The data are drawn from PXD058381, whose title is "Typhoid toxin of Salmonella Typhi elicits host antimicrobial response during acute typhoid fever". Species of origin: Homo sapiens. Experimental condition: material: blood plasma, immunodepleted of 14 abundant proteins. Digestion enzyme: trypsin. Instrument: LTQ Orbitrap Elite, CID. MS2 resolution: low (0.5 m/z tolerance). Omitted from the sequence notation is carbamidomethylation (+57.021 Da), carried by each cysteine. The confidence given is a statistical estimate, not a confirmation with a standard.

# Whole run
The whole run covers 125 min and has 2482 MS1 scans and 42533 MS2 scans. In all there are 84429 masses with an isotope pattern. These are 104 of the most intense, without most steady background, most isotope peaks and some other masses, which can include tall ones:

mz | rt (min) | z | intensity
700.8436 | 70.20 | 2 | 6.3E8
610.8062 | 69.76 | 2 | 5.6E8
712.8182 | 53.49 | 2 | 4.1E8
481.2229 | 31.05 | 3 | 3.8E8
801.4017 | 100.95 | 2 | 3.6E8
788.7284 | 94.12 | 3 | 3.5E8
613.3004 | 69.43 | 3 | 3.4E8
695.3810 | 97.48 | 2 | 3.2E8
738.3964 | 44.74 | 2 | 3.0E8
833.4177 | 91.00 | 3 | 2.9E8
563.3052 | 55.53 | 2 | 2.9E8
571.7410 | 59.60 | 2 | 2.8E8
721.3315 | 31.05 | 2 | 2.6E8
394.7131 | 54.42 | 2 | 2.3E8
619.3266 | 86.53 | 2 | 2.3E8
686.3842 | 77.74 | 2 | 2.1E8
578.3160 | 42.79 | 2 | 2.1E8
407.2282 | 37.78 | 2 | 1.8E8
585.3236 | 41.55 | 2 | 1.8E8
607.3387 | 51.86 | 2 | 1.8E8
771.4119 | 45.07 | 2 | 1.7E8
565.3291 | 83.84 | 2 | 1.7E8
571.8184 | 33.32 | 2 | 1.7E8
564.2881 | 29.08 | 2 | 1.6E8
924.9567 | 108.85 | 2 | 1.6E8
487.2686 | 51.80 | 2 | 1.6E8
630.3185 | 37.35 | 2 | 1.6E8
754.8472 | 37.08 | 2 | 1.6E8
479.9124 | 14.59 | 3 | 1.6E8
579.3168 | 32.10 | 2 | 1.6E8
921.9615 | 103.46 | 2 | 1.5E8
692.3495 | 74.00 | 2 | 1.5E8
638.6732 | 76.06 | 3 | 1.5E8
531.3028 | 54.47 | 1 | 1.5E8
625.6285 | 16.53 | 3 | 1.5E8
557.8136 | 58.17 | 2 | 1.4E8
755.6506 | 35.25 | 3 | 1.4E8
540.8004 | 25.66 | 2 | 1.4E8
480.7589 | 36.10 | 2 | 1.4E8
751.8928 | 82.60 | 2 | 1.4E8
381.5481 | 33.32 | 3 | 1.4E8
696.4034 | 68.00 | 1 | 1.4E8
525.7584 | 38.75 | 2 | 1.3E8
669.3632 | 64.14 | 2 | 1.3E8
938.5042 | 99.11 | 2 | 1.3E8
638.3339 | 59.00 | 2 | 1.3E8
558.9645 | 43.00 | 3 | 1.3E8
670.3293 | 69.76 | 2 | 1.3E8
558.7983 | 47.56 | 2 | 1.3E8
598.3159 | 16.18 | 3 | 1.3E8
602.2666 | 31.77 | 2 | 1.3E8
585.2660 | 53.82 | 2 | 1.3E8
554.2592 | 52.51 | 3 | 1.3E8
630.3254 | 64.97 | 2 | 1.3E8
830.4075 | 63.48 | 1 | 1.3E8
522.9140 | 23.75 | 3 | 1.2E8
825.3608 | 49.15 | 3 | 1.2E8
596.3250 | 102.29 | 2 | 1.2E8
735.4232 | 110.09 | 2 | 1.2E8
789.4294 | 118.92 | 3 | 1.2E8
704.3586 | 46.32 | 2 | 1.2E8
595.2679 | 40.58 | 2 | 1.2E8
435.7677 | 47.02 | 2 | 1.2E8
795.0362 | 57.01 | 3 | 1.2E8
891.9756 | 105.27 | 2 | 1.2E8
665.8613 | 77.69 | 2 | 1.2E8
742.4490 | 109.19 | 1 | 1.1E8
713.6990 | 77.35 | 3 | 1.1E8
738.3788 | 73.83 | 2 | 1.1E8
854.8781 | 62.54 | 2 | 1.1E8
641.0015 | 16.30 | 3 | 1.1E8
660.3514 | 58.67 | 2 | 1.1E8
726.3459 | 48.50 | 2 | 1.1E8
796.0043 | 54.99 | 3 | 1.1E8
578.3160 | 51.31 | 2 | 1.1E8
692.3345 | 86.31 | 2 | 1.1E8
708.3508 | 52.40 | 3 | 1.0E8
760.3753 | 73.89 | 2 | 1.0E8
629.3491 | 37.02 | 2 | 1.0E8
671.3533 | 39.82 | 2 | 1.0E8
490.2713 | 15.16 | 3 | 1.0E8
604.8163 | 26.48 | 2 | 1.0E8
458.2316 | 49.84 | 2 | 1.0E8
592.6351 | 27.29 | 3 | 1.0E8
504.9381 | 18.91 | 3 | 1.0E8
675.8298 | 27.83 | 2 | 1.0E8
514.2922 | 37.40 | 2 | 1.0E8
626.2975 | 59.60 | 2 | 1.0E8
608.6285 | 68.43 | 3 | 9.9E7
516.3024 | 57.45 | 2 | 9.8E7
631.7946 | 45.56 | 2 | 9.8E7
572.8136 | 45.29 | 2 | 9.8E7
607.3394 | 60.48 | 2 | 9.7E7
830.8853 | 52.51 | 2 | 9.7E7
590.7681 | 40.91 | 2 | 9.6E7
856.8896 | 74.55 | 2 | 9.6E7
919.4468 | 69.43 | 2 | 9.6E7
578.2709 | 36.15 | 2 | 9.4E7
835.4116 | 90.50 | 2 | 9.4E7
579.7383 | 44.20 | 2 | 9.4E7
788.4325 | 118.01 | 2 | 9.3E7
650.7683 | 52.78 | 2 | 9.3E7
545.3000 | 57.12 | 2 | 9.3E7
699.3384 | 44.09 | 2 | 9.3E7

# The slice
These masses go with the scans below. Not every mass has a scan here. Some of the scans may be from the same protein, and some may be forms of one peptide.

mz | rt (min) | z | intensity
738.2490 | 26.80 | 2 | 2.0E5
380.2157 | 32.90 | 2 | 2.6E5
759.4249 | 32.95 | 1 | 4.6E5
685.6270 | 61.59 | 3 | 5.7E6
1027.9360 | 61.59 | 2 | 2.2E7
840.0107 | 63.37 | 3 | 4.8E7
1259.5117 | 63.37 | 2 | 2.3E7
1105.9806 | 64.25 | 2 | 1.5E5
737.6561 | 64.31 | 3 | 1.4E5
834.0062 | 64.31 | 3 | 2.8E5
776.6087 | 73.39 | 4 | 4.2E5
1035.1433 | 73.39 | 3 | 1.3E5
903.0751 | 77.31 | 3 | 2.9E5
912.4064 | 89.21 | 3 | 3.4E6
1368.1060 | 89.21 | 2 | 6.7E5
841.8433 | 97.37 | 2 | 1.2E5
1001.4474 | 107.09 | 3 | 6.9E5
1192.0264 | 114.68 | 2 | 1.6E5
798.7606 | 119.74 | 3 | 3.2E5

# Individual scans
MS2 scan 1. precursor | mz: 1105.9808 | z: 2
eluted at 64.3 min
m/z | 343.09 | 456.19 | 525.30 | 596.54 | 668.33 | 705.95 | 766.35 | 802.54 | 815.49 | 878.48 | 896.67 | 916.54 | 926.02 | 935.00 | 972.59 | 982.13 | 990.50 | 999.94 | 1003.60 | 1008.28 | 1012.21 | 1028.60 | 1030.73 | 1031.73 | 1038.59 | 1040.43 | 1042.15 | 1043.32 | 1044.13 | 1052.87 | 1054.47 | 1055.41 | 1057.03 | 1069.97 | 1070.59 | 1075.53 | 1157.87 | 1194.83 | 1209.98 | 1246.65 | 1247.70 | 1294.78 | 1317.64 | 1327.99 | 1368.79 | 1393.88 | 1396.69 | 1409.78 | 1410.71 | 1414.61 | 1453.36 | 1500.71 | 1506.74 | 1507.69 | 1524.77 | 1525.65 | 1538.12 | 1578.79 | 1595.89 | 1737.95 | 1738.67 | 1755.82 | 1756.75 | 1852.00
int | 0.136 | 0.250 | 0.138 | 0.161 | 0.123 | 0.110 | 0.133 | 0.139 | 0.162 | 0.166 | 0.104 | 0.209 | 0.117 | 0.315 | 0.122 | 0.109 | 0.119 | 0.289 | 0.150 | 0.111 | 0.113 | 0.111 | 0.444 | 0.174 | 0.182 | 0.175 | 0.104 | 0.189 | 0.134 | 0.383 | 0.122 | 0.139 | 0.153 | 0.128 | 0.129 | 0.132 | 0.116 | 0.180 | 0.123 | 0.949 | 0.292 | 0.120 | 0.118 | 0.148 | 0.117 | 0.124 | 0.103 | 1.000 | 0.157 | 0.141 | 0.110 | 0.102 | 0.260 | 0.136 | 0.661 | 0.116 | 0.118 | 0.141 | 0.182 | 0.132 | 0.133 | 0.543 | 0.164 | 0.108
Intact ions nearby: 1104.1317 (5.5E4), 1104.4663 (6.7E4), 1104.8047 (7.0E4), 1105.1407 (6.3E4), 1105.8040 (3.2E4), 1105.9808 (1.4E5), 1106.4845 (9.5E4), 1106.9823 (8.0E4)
Interpretation: [Formyl]-GQELCADYSENTFTEYKK
Assignment confidence: 85%
Could also be: something else [15%]
Protein: Vitamin D-binding protein (GC, P02774)
Fragment ions:
y5	668.33
y6	815.49
y7	916.54
y8	1030.73
y10	1246.65
y11	1409.78
y12	1524.77
y13	1595.89
y14	1755.82
y14^2	878.48
y15^2	935.00
b3	343.09
b4	456.19
b12	1396.69
y12-H2O	1506.74
y13-NH3	1578.79
y8 iso1	1031.73
y10 iso1	1247.70
y11 iso1	1410.71

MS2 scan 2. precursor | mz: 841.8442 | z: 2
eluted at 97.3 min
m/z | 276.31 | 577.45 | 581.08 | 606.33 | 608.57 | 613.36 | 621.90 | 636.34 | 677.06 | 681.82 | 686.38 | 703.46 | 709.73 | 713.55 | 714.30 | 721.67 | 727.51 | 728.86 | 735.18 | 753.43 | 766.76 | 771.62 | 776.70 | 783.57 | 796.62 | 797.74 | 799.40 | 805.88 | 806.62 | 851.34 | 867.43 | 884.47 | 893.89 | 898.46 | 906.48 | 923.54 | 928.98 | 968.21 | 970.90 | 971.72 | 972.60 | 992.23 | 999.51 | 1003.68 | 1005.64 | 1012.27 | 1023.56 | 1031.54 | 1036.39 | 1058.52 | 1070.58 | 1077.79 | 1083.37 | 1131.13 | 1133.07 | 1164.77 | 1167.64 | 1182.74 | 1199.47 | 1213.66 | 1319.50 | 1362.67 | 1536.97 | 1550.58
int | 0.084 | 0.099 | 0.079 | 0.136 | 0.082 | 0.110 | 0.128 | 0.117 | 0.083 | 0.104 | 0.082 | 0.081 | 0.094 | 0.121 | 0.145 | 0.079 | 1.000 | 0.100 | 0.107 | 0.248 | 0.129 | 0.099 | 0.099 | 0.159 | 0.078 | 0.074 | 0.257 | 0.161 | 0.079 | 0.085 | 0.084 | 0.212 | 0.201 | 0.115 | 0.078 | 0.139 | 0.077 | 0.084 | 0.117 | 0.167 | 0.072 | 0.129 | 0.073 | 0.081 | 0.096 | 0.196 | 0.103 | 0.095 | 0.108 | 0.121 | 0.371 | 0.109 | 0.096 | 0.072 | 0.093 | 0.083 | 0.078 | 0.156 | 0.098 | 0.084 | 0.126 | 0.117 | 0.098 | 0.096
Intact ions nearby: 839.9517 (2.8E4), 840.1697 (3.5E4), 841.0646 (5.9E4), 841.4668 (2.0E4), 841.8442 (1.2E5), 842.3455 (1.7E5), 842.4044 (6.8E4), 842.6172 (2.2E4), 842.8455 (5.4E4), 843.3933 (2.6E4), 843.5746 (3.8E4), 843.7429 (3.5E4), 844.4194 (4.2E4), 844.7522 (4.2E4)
Interpretation: EYANQFMWEYSTN
Assignment confidence: 99%
Protein: Vitamin D-binding protein (GC, P02774)
Fragment ions:
y5	613.36
y6	799.40
y10	1319.50
b5	606.33
b6	753.43
b7	884.47
b8	1070.58
b9	1199.47
b10	1362.67
b12	1550.58
b7-NH3	867.43

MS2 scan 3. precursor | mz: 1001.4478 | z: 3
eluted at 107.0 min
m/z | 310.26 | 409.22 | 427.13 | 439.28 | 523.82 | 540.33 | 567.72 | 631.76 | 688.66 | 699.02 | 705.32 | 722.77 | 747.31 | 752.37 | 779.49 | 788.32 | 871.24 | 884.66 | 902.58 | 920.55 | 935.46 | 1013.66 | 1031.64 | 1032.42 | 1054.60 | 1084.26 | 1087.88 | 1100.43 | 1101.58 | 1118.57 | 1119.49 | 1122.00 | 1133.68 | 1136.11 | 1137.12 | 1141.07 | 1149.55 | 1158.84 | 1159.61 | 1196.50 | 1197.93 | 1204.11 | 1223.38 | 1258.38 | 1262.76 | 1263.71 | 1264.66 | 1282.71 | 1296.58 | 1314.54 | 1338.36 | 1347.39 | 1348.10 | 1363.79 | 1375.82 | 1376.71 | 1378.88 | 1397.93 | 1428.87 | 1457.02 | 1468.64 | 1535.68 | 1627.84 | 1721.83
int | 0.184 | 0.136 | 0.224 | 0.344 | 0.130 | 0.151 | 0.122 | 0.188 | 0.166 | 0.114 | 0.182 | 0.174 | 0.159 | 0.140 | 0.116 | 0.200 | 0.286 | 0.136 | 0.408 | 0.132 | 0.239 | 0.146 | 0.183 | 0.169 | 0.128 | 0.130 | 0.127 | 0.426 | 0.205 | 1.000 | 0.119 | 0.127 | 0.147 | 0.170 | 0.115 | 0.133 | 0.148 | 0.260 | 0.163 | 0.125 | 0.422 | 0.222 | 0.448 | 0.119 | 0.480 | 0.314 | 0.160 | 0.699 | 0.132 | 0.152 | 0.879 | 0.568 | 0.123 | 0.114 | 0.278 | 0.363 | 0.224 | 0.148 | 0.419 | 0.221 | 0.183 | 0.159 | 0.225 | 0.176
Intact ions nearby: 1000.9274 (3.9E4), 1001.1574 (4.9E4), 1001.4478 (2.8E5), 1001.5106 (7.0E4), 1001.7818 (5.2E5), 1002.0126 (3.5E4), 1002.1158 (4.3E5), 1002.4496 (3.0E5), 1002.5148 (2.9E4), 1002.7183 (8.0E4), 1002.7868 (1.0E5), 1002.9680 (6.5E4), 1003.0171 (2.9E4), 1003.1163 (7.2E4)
Interpretation: [Formyl]-ELSSFIDKGQELCADYSENTFTEYK
Assignment confidence: 55%
Could also be: ELS[Formyl]SFIDKGQELCADYSENTFTEYK [10%]; ELSS[Formyl]FIDKGQELCADYSENTFTEYK [10%]; something else [25%]
The peaks do not settle the modification site.
Protein: Vitamin D-binding protein (GC, P02774), if the peptide is right
Fragment ions (best match):
y2	310.26
y3	439.28
y4	540.33
y7	902.58
y8	1031.64
y9	1118.57
y11^2	699.02
y13	1627.84
y14^2	871.24
y15^2	935.46
b10	1133.68
b10^2	567.72
b11	1262.76
b12	1375.82
b12^2	688.66
b15	1721.83
b20^2	1158.84
b22^2	1282.71
b23^2	1347.39
b24^2	1428.87
y8-H2O	1013.66
b21-H2O^2	1223.38
b23-H2O^2	1338.36
y19^2 or b20-H2O^2	1149.55
y9 iso1	1119.49
b11 iso1	1263.71

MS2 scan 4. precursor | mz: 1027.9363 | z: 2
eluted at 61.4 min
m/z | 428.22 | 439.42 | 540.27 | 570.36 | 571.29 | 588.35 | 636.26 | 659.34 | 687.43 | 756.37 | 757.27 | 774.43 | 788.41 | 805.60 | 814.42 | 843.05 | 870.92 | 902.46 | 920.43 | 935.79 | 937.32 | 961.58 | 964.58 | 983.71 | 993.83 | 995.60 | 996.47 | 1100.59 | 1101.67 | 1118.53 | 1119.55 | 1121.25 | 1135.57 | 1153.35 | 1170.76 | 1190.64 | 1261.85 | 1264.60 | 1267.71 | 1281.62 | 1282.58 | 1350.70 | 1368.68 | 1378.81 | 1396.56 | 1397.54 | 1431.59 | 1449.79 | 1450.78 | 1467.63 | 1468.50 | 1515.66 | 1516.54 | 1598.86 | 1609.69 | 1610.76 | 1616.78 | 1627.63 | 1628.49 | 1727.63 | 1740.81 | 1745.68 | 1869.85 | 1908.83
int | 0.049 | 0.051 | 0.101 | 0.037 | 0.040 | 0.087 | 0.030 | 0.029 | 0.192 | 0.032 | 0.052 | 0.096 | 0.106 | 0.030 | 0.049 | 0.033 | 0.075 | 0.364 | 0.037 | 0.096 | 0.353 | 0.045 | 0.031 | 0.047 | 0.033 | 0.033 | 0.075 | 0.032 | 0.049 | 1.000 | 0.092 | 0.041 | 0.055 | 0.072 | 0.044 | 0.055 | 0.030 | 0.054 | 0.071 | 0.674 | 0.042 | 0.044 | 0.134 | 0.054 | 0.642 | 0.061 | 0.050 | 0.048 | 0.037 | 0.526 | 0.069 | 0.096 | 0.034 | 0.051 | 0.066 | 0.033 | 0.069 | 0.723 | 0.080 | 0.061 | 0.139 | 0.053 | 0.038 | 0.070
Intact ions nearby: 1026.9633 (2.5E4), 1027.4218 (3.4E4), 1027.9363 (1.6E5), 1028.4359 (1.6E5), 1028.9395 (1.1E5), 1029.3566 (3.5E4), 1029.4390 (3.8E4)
Interpretation: GQELCADYSENTFTEYK
Assignment confidence: 99%
Protein: Vitamin D-binding protein (GC, P02774)
Fragment ions:
y3	439.42
y4	540.27
y5	687.43
y6	788.41
y7	902.46
y9	1118.53
y10	1281.62
y11	1396.56
y12	1467.63
y13	1627.63
y13^2	814.42
y14	1740.81
y14^2	870.92
y15	1869.85
y15^2	935.79
b4	428.22
b5	588.35
b6	659.34
b7	774.43
b8	937.32
b10	1153.35
b11	1267.71
b12	1368.68
b13	1515.66
b14	1616.78
b15	1745.68
b16	1908.83
y9-H2O	1100.59
y9-NH3	1101.67
y10-NH3	1264.60
y12-H2O	1449.79
y13-H2O	1609.69
b5-H2O	570.36
b5-NH3	571.29
b7-H2O	756.37
b7-NH3	757.27
b8-NH3	920.43
b10-H2O	1135.57
b12-H2O	1350.70
b14-H2O	1598.86
b15-H2O	1727.63
a9	996.47
y9 iso1	1119.55
y10 iso1	1282.58
y11 iso1	1397.54
y12 iso1	1468.50
b13 iso1	1516.54
y13 iso1	1628.49

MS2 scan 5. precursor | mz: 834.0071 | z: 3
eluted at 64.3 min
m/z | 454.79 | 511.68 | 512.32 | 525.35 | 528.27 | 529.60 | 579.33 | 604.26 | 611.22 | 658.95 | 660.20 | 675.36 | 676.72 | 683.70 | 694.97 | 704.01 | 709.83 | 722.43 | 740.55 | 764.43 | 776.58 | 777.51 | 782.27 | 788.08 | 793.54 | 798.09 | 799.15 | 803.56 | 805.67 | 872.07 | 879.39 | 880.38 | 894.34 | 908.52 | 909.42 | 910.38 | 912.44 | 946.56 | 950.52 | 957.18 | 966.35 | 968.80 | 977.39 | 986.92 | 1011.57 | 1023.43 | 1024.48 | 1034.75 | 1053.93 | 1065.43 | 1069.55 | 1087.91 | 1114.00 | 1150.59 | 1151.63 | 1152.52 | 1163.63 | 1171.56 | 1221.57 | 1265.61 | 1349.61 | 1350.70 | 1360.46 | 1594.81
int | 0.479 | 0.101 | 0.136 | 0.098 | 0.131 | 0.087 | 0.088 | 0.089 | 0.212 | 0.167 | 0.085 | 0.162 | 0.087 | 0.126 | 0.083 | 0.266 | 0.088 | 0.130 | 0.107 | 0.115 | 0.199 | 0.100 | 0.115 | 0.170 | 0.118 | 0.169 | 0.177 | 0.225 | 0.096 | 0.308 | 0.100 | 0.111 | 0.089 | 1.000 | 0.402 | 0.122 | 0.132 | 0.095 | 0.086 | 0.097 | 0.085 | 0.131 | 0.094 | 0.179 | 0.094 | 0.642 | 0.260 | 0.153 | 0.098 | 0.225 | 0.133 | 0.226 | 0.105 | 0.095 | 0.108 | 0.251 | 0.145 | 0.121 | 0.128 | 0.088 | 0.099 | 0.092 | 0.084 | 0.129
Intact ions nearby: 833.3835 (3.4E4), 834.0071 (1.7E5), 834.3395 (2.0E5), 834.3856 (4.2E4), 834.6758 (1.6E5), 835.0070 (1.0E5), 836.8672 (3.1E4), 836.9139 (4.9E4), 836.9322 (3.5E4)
Interpretation: EVVSLTEACCAEGADPD[Dehydrated]CYDTR
Assignment confidence: 15%
Could also be: EVVSLTEACCAEGADPDCYD[Dehydrated]TR [15%]; EVVSLTEACCAEGADPDCYDT[Dehydrated]R [5%]; something else [65%]
The peaks do not settle the modification site.
Protein: Vitamin D-binding protein (GC, P02774), if the peptide is right
Fragment ions (best match):
y7	908.52
y7^2	454.79
y8	1023.43
y8^2	512.32
y10	1151.63
y12^2	676.72
y15^2	872.07
y17^2	986.92
b5	528.27
b12	1349.61
b12^2	675.36
b13^2	704.01
b17^2	894.34
b21^2	1163.63
b13-H2O^2	694.97
b15-H2O^2	788.08
b11^2 or b6-H2O	611.22
y7 iso1	909.42
y8 iso1	1024.48
b12 iso1	1350.70

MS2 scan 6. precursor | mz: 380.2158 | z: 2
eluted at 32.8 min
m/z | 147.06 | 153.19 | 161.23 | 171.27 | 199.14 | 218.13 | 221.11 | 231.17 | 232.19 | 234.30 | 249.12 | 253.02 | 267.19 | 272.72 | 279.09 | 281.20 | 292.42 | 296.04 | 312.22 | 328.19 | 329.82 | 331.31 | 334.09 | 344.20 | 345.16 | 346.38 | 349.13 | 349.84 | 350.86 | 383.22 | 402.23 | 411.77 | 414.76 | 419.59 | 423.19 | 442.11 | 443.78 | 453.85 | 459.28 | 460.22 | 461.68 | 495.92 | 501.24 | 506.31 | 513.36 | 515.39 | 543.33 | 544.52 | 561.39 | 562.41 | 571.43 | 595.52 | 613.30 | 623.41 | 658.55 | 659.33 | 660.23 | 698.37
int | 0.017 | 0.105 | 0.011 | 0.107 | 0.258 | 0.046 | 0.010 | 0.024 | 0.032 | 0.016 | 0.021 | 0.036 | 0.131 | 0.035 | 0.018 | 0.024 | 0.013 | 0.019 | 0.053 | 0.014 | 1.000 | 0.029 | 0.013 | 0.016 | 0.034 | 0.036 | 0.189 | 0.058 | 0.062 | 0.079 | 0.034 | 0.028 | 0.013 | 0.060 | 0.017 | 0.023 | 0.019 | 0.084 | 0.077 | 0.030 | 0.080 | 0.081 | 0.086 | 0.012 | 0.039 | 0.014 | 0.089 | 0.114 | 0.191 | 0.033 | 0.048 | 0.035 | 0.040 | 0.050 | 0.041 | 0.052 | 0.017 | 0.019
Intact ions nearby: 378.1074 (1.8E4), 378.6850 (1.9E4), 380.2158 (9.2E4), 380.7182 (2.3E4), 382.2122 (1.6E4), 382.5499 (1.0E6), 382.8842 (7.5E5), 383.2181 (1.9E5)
Interpretation: TPTELAK
Assignment confidence: 99%
Protein: Vitamin D-binding protein (GC, P02774)
Fragment ions:
y2	218.13
y3	331.31
y5	561.39
y5^2	281.20
y6	658.55
y6^2	329.82
b2	199.14
b6	613.30
y5-H2O	543.33
a2	171.27
y5 iso1	562.41

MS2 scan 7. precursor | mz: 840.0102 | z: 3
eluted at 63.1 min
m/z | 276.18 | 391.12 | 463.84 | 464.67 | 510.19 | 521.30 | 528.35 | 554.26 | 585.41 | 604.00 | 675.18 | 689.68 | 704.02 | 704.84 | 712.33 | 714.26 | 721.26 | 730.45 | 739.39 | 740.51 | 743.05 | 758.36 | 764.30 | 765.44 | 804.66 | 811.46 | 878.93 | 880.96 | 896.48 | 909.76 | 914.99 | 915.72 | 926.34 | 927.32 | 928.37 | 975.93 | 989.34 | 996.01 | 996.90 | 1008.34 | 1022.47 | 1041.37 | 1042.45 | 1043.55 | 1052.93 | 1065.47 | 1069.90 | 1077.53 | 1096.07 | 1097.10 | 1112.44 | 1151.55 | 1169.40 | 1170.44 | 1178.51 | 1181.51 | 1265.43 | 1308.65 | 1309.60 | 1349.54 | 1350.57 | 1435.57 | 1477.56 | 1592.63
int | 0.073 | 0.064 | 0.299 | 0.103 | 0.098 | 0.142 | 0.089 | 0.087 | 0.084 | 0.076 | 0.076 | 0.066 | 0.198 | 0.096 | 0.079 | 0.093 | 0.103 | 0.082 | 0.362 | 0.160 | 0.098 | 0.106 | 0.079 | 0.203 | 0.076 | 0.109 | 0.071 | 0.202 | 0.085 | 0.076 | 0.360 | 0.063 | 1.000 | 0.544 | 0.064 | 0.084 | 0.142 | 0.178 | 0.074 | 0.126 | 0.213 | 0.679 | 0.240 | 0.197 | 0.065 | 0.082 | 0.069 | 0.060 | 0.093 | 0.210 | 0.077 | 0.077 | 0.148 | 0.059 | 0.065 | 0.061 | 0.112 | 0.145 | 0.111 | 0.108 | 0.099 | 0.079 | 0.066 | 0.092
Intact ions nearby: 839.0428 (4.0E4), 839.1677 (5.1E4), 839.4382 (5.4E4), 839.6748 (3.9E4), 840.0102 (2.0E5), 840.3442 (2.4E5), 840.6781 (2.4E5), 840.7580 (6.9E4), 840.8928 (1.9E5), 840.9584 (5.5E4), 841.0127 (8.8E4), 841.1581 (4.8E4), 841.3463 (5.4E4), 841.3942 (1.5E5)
Interpretation: EVVSLTEACCAEGADPDCYDTR
Assignment confidence: 99%
Protein: Vitamin D-binding protein (GC, P02774)
Fragment ions:
y2	276.18
y3	391.12
y4	554.26
y5	714.26
y7	926.34
y7^2	463.84
y8	1041.37
y8^2	521.30
y9	1112.44
y10	1169.40
y10^2	585.41
y13^2	765.44
y15^2	880.96
y17^2	996.01
y19^2	1096.07
b5	528.35
b7	758.36
b9	989.34
b12	1349.54
b12^2	675.18
b13^2	704.02
b14	1477.56
b14^2	739.39
b15	1592.63
y10-H2O	1151.55
b5-H2O	510.19
b8-H2O	811.46
b14-H2O^2 or a7	730.45
y7 iso1	927.32
y8 iso1	1042.45
y10 iso1	1170.44
b12 iso1	1350.57

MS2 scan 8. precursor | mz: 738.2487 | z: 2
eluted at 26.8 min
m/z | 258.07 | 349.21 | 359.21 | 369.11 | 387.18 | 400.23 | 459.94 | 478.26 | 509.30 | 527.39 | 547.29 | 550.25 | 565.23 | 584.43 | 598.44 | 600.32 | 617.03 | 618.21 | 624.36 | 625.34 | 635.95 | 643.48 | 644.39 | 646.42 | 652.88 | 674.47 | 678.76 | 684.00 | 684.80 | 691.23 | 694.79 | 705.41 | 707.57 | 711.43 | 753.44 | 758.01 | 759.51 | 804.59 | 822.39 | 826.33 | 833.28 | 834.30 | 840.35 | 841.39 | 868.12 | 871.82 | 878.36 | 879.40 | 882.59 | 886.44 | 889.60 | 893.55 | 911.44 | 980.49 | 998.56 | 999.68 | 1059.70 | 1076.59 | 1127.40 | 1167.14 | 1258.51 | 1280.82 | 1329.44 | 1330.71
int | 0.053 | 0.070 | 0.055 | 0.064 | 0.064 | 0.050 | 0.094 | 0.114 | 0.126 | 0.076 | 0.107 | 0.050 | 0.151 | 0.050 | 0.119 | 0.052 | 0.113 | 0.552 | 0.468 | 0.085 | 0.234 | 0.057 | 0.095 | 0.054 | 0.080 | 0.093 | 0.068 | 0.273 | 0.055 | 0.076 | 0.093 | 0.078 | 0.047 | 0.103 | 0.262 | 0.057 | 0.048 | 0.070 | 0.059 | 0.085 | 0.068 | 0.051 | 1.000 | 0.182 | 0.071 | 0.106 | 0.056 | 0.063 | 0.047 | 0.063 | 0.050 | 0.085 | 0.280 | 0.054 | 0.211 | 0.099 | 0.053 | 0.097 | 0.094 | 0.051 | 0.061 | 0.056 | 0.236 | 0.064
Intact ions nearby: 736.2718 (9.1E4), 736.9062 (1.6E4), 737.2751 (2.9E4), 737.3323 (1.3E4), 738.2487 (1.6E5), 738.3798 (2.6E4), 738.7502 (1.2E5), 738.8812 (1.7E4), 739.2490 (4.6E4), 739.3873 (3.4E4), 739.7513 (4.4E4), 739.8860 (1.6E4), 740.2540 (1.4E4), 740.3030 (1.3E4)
Interpretation: [Formyl]-CCESASEDCMAK
Assignment confidence: 90%
Protein: Vitamin D-binding protein (GC, P02774)
Fragment ions:
y4	509.30
y5	624.36
y6	753.44
y7	840.35
y8	911.44
y9	998.56
y11^2	644.39
b3	478.26
b4	565.23
b9	1127.40
b10	1258.51
b11	1329.44
y7-H2O	822.39
y9-H2O	980.49
b4-H2O	547.29
b5-H2O	618.21
b6-H2O	705.41
y5 iso1	625.34
y7 iso1	841.39
y9 iso1	999.68

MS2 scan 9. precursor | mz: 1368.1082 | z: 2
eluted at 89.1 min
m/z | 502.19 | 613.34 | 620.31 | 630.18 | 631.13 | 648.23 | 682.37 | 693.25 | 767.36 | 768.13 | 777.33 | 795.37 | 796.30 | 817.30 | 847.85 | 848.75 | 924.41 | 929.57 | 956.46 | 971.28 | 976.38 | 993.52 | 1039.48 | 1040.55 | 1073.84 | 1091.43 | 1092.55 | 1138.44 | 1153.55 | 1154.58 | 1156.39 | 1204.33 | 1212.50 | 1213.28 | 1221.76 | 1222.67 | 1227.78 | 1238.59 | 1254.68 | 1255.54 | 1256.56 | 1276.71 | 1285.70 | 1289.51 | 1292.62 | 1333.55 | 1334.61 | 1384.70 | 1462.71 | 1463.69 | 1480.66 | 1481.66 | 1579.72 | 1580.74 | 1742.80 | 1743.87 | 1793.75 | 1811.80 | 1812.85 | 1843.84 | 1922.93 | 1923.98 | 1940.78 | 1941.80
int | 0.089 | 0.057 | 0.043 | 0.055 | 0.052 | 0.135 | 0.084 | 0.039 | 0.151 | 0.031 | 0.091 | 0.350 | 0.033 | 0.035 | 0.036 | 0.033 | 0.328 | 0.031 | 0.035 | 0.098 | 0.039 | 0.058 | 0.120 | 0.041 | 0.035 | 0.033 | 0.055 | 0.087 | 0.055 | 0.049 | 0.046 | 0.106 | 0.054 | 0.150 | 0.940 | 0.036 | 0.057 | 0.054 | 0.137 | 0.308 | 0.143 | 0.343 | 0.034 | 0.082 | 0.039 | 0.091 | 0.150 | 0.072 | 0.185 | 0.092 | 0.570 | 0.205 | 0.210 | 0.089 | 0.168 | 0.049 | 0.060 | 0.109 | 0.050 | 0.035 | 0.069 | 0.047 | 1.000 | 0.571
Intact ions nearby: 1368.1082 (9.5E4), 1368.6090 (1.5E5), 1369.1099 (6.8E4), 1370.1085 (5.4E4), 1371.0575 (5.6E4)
Interpretation: [Formyl]-HQPQEFPTYVEPTNDEICEAFR
Assignment confidence: 85%
Could also be: something else [15%]
Protein: Vitamin D-binding protein (GC, P02774)
Fragment ions:
y5	682.37
y7	924.41
y8	1039.48
y9	1153.55
y10	1254.68
y12	1480.66
y13	1579.72
y14	1742.80
y15	1843.84
y16	1940.78
y20^2	1221.76
y21^2	1285.70
b5	648.23
b8	993.52
b9	1156.39
b10	1255.54
b11	1384.70
b15	1811.80
y11-H2O	1333.55
y11-NH3	1334.61
y12-H2O	1462.71
y20-H2O^2	1212.50
y21-H2O^2	1276.71
b4-NH3	502.19
b5-H2O	630.18
b8-NH3	976.38
b9-H2O	1138.44
b10-NH3	1238.59
b15-H2O	1793.75
a5	620.31
a6	767.36
b6-H2O or y6-H2O	777.33
y6 or b6	795.37
y16^2 or b16^2	971.28
y8 iso1	1040.55
y9 iso1	1154.58
b10 iso1	1256.56
y13 iso1	1580.74
y14 iso1	1743.87
b15 iso1	1812.85
y16 iso1	1941.80

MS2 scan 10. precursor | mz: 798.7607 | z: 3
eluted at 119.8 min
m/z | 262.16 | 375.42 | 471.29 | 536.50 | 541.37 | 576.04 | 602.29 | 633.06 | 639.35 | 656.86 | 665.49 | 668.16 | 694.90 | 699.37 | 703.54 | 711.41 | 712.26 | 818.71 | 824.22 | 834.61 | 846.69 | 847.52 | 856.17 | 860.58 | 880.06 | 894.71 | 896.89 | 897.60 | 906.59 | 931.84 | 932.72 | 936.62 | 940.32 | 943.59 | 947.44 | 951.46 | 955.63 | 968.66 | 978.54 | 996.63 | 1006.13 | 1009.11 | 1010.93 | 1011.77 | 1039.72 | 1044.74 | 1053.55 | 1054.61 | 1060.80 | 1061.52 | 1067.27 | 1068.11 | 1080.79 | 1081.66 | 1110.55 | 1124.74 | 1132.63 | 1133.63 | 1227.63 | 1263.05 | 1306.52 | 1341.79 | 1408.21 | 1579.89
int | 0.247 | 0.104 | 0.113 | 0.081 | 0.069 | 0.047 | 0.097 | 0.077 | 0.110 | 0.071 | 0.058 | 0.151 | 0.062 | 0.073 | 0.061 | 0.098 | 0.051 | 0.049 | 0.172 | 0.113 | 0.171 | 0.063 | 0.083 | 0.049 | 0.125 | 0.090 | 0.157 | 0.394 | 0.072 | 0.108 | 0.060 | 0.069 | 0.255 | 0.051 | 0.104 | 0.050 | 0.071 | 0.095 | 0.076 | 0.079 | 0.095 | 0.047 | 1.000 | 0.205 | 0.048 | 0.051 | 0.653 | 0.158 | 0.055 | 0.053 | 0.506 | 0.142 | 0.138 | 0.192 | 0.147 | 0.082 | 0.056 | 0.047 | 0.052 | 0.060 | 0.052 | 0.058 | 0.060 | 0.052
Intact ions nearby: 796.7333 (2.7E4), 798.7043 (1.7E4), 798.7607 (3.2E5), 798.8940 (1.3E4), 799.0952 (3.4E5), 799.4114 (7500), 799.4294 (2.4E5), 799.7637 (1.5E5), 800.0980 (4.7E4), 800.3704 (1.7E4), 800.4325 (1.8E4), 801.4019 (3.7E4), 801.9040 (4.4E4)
Interpretation: VPTADLEDVLPLAEDITNILSK[Formyl]
Assignment confidence: 30%
Could also be: VPTADLEDVLPLAEDITNILS[Formyl]K [10%]; something else [60%]
The peaks do not settle the modification site.
Protein: Vitamin D-binding protein (GC, P02774), if the peptide is right
Fragment ions (best match):
y2	262.16
y3	375.42
y5	602.29
y6	703.54
y12	1341.79
b9	940.32
b10	1053.55
b11^2	576.04
b13^2	668.16
b16^2	846.69
b17^2	896.89
b19^2	1010.93
b20^2	1067.27
b21^2	1110.55
y4-NH3	471.29
y11-NH3	1227.63
b11-H2O	1132.63
b10 iso1	1054.61
b11-H2O iso1	1133.63

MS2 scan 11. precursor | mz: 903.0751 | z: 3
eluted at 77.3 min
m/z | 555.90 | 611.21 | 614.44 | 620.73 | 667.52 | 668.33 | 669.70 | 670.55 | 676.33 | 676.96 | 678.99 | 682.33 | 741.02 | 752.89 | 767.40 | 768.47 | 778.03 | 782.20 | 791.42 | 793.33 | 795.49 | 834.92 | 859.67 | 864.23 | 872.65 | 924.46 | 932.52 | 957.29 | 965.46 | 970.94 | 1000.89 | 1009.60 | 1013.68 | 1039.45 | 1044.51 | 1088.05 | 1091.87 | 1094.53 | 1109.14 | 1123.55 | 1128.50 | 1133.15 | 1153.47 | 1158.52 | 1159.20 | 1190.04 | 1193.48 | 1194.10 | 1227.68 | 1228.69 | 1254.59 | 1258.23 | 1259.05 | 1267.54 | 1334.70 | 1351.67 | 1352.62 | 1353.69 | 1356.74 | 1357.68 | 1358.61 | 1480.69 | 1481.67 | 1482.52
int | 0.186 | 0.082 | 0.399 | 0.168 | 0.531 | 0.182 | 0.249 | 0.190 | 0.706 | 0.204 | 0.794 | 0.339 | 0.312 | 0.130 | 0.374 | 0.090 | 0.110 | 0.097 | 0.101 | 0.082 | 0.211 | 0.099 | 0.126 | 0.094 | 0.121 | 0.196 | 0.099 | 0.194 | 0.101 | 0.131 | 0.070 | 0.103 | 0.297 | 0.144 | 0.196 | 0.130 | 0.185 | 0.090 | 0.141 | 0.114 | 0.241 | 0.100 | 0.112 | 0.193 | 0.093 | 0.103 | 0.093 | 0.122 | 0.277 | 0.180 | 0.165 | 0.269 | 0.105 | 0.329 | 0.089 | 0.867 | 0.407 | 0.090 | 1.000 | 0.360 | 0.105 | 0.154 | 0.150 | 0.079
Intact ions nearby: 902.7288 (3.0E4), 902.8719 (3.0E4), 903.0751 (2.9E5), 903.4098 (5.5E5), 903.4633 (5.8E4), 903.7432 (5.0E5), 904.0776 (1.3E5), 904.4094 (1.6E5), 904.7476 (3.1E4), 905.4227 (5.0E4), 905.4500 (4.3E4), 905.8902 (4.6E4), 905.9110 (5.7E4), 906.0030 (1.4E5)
Compared with scan 9, this peptide measures about 28.00 Da lighter. Shared peaks include scan 9's y5, y7, y8, y9, y10 and y12. Moved by the same mass: that scan's b8 to 965.46, b9 to 1128.50, b10 to 1227.68, b11 to 1356.74.
Interpretation: HQPQEFPTYVEPTNDEICEAFR
Assignment confidence: 99%
Protein: Vitamin D-binding protein (GC, P02774)
Fragment ions:
y5	682.33
y6	795.49
y7	924.46
y8	1039.45
y9	1153.47
y10	1254.59
y11	1351.67
y11^2	676.33
y12	1480.69
y12^2	741.02
y16^2	970.94
y17^2	1044.51
y18^2	1109.14
b6	767.40
b8	965.46
b9	1128.50
b10	1227.68
b10^2	614.44
b11	1356.74
b11^2	678.99
b13^2	778.03
b14^2	834.92
b16^2	957.29
b17^2	1013.68
b20^2	1193.48
b21^2	1267.54
y11-H2O^2	667.52
b21-H2O^2	1258.23
b6 iso1	768.47
b10 iso1	1228.69
y11 iso1	1352.62
b11 iso1	1357.68
y12 iso1	1481.67

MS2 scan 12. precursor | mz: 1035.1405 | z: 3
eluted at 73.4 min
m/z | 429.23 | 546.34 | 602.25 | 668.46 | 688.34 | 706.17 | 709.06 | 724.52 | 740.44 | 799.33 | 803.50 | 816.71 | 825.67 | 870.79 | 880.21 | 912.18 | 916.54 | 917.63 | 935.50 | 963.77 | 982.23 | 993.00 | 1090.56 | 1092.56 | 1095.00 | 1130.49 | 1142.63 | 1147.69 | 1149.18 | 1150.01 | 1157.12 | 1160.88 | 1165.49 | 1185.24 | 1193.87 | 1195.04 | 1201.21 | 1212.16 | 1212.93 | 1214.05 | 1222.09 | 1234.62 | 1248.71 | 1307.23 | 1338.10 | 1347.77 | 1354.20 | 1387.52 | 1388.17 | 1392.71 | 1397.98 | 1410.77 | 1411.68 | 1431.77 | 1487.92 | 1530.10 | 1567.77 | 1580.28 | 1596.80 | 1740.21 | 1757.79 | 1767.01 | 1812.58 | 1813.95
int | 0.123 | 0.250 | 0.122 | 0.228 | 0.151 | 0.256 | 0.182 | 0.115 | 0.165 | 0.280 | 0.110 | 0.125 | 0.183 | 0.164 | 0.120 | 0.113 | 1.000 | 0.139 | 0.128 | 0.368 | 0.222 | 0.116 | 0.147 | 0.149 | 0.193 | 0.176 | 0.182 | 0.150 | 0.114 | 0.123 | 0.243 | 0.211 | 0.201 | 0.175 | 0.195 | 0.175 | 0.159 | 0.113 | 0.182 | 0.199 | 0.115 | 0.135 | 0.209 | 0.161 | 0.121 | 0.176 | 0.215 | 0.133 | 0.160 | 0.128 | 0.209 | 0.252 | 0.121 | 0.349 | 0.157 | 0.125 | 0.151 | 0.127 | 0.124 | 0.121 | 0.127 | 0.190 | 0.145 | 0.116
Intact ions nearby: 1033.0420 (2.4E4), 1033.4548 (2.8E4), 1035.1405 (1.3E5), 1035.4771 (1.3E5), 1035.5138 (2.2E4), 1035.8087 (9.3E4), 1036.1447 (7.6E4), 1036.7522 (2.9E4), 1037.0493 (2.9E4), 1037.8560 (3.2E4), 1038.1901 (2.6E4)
Compared with scan 1, this peptide measures about 892.45 Da heavier. The peaks in common include that scan's y5, y7 and y15^2.
Interpretation: ELSSFIDKGQELCADYSEN[Deamidated]TFTEYKK
Assignment confidence: 85%
Could also be: something else [15%]
Protein: Vitamin D-binding protein (GC, P02774)
Fragment ions:
y5	668.46
y7	916.54
y11	1410.77
y13	1596.80
y15^2	935.50
y18^2	1092.56
y20^2	1214.05
y25^2	1487.92
b11	1234.62
b12	1347.77
y9-H2O	1142.63
y11-H2O	1392.71
y19-H2O^2	1147.69
b5-H2O	546.34
b17-H2O^2	963.77
y7 iso1	917.63
y11 iso1	1411.68

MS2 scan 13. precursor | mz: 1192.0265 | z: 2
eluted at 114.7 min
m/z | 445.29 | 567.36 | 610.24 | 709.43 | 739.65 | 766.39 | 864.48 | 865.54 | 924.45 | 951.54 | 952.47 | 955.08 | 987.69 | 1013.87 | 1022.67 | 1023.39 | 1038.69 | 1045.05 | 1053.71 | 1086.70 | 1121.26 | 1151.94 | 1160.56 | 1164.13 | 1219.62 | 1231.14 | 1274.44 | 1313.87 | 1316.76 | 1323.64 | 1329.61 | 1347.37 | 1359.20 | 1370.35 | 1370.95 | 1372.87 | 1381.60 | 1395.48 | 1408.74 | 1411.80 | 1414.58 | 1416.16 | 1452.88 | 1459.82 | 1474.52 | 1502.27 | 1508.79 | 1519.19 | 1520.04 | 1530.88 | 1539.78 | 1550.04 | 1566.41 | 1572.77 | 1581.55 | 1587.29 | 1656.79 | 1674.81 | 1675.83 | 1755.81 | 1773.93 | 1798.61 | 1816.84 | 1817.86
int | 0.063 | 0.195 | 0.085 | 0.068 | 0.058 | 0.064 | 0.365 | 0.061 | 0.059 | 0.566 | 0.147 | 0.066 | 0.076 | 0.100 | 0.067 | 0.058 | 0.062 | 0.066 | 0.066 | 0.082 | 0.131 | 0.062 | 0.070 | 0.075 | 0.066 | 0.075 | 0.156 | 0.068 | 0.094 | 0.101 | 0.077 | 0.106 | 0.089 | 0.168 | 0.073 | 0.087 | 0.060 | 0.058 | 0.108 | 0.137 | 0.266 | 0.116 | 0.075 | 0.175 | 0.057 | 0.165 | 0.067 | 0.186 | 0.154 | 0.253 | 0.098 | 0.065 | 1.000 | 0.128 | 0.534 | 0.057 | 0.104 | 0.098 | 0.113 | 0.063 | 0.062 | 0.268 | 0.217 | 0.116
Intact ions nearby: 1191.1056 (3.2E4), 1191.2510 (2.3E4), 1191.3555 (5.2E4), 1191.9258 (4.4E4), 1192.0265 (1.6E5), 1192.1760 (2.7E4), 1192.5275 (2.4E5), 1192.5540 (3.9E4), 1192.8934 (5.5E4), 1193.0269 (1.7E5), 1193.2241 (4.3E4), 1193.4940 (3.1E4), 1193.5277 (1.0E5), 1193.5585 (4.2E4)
Interpretation: [Formyl]-SYLSMVGSCCTSASPTVCFLK
Assignment confidence: 80%
Could also be: something else [20%]
Protein: Vitamin D-binding protein (GC, P02774), if the peptide is right
Fragment ions:
y4	567.36
y7	864.48
y8	951.54
y9	1022.67
y13	1530.88
y15	1674.81
y16	1773.93
b5	610.24
b6	709.43
b7	766.39
b11	1274.44
b17	1816.84
y15-H2O	1656.79
y16-H2O	1755.81
b13-H2O	1414.58
b17-H2O	1798.61
y7 iso1	865.54
y8 iso1	952.47
y15 iso1	1675.83
b17 iso1	1817.86

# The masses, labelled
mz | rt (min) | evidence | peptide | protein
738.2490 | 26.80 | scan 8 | [Formyl]-CCESASEDCMAK | GC
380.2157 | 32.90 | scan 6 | TPTELAK | GC
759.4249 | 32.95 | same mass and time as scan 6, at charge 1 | TPTELAK | GC
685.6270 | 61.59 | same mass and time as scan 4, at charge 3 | GQELCADYSENTFTEYK | GC
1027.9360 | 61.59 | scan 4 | GQELCADYSENTFTEYK | GC
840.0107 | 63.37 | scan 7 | EVVSLTEACCAEGADPDCYDTR | GC
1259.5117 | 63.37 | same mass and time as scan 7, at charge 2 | EVVSLTEACCAEGADPDCYDTR | GC
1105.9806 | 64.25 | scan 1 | [Formyl]-GQELCADYSENTFTEYKK | GC
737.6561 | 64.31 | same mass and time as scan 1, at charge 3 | [Formyl]-GQELCADYSENTFTEYKK | GC
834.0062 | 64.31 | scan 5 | EVVSLTEACCAEGADPD[Dehydrated]CYDTR (only a guess) | GC, if the peptide is right
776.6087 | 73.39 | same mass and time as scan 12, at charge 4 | ELSSFIDKGQELCADYSEN[Deamidated]TFTEYKK | GC
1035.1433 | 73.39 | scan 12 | ELSSFIDKGQELCADYSEN[Deamidated]TFTEYKK | GC
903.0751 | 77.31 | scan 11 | HQPQEFPTYVEPTNDEICEAFR | GC
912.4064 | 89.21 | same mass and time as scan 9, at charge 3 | [Formyl]-HQPQEFPTYVEPTNDEICEAFR | GC
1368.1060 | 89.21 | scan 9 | [Formyl]-HQPQEFPTYVEPTNDEICEAFR | GC
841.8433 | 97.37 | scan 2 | EYANQFMWEYSTN | GC
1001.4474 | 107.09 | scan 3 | [Formyl]-ELSSFIDKGQELCADYSENTFTEYK (uncertain) | GC, if the peptide is right
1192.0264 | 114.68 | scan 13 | [Formyl]-SYLSMVGSCCTSASPTVCFLK (uncertain) | GC, if the peptide is right
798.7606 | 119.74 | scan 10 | VPTADLEDVLPLAEDITNILSK[Formyl] (only a guess) | GC, if the peptide is right

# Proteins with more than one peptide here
- Scans 1, 2, 4, 6, 7, 8, 9, 11 and 12: 8 peptides of Vitamin D-binding protein (GC, P02774). These scans cover residues 66-87, 128-149, 154-166, 265-276, 395-420 and 434-440 of its 474 residues. Scans 3, 5, 10 and 13 may belong here too.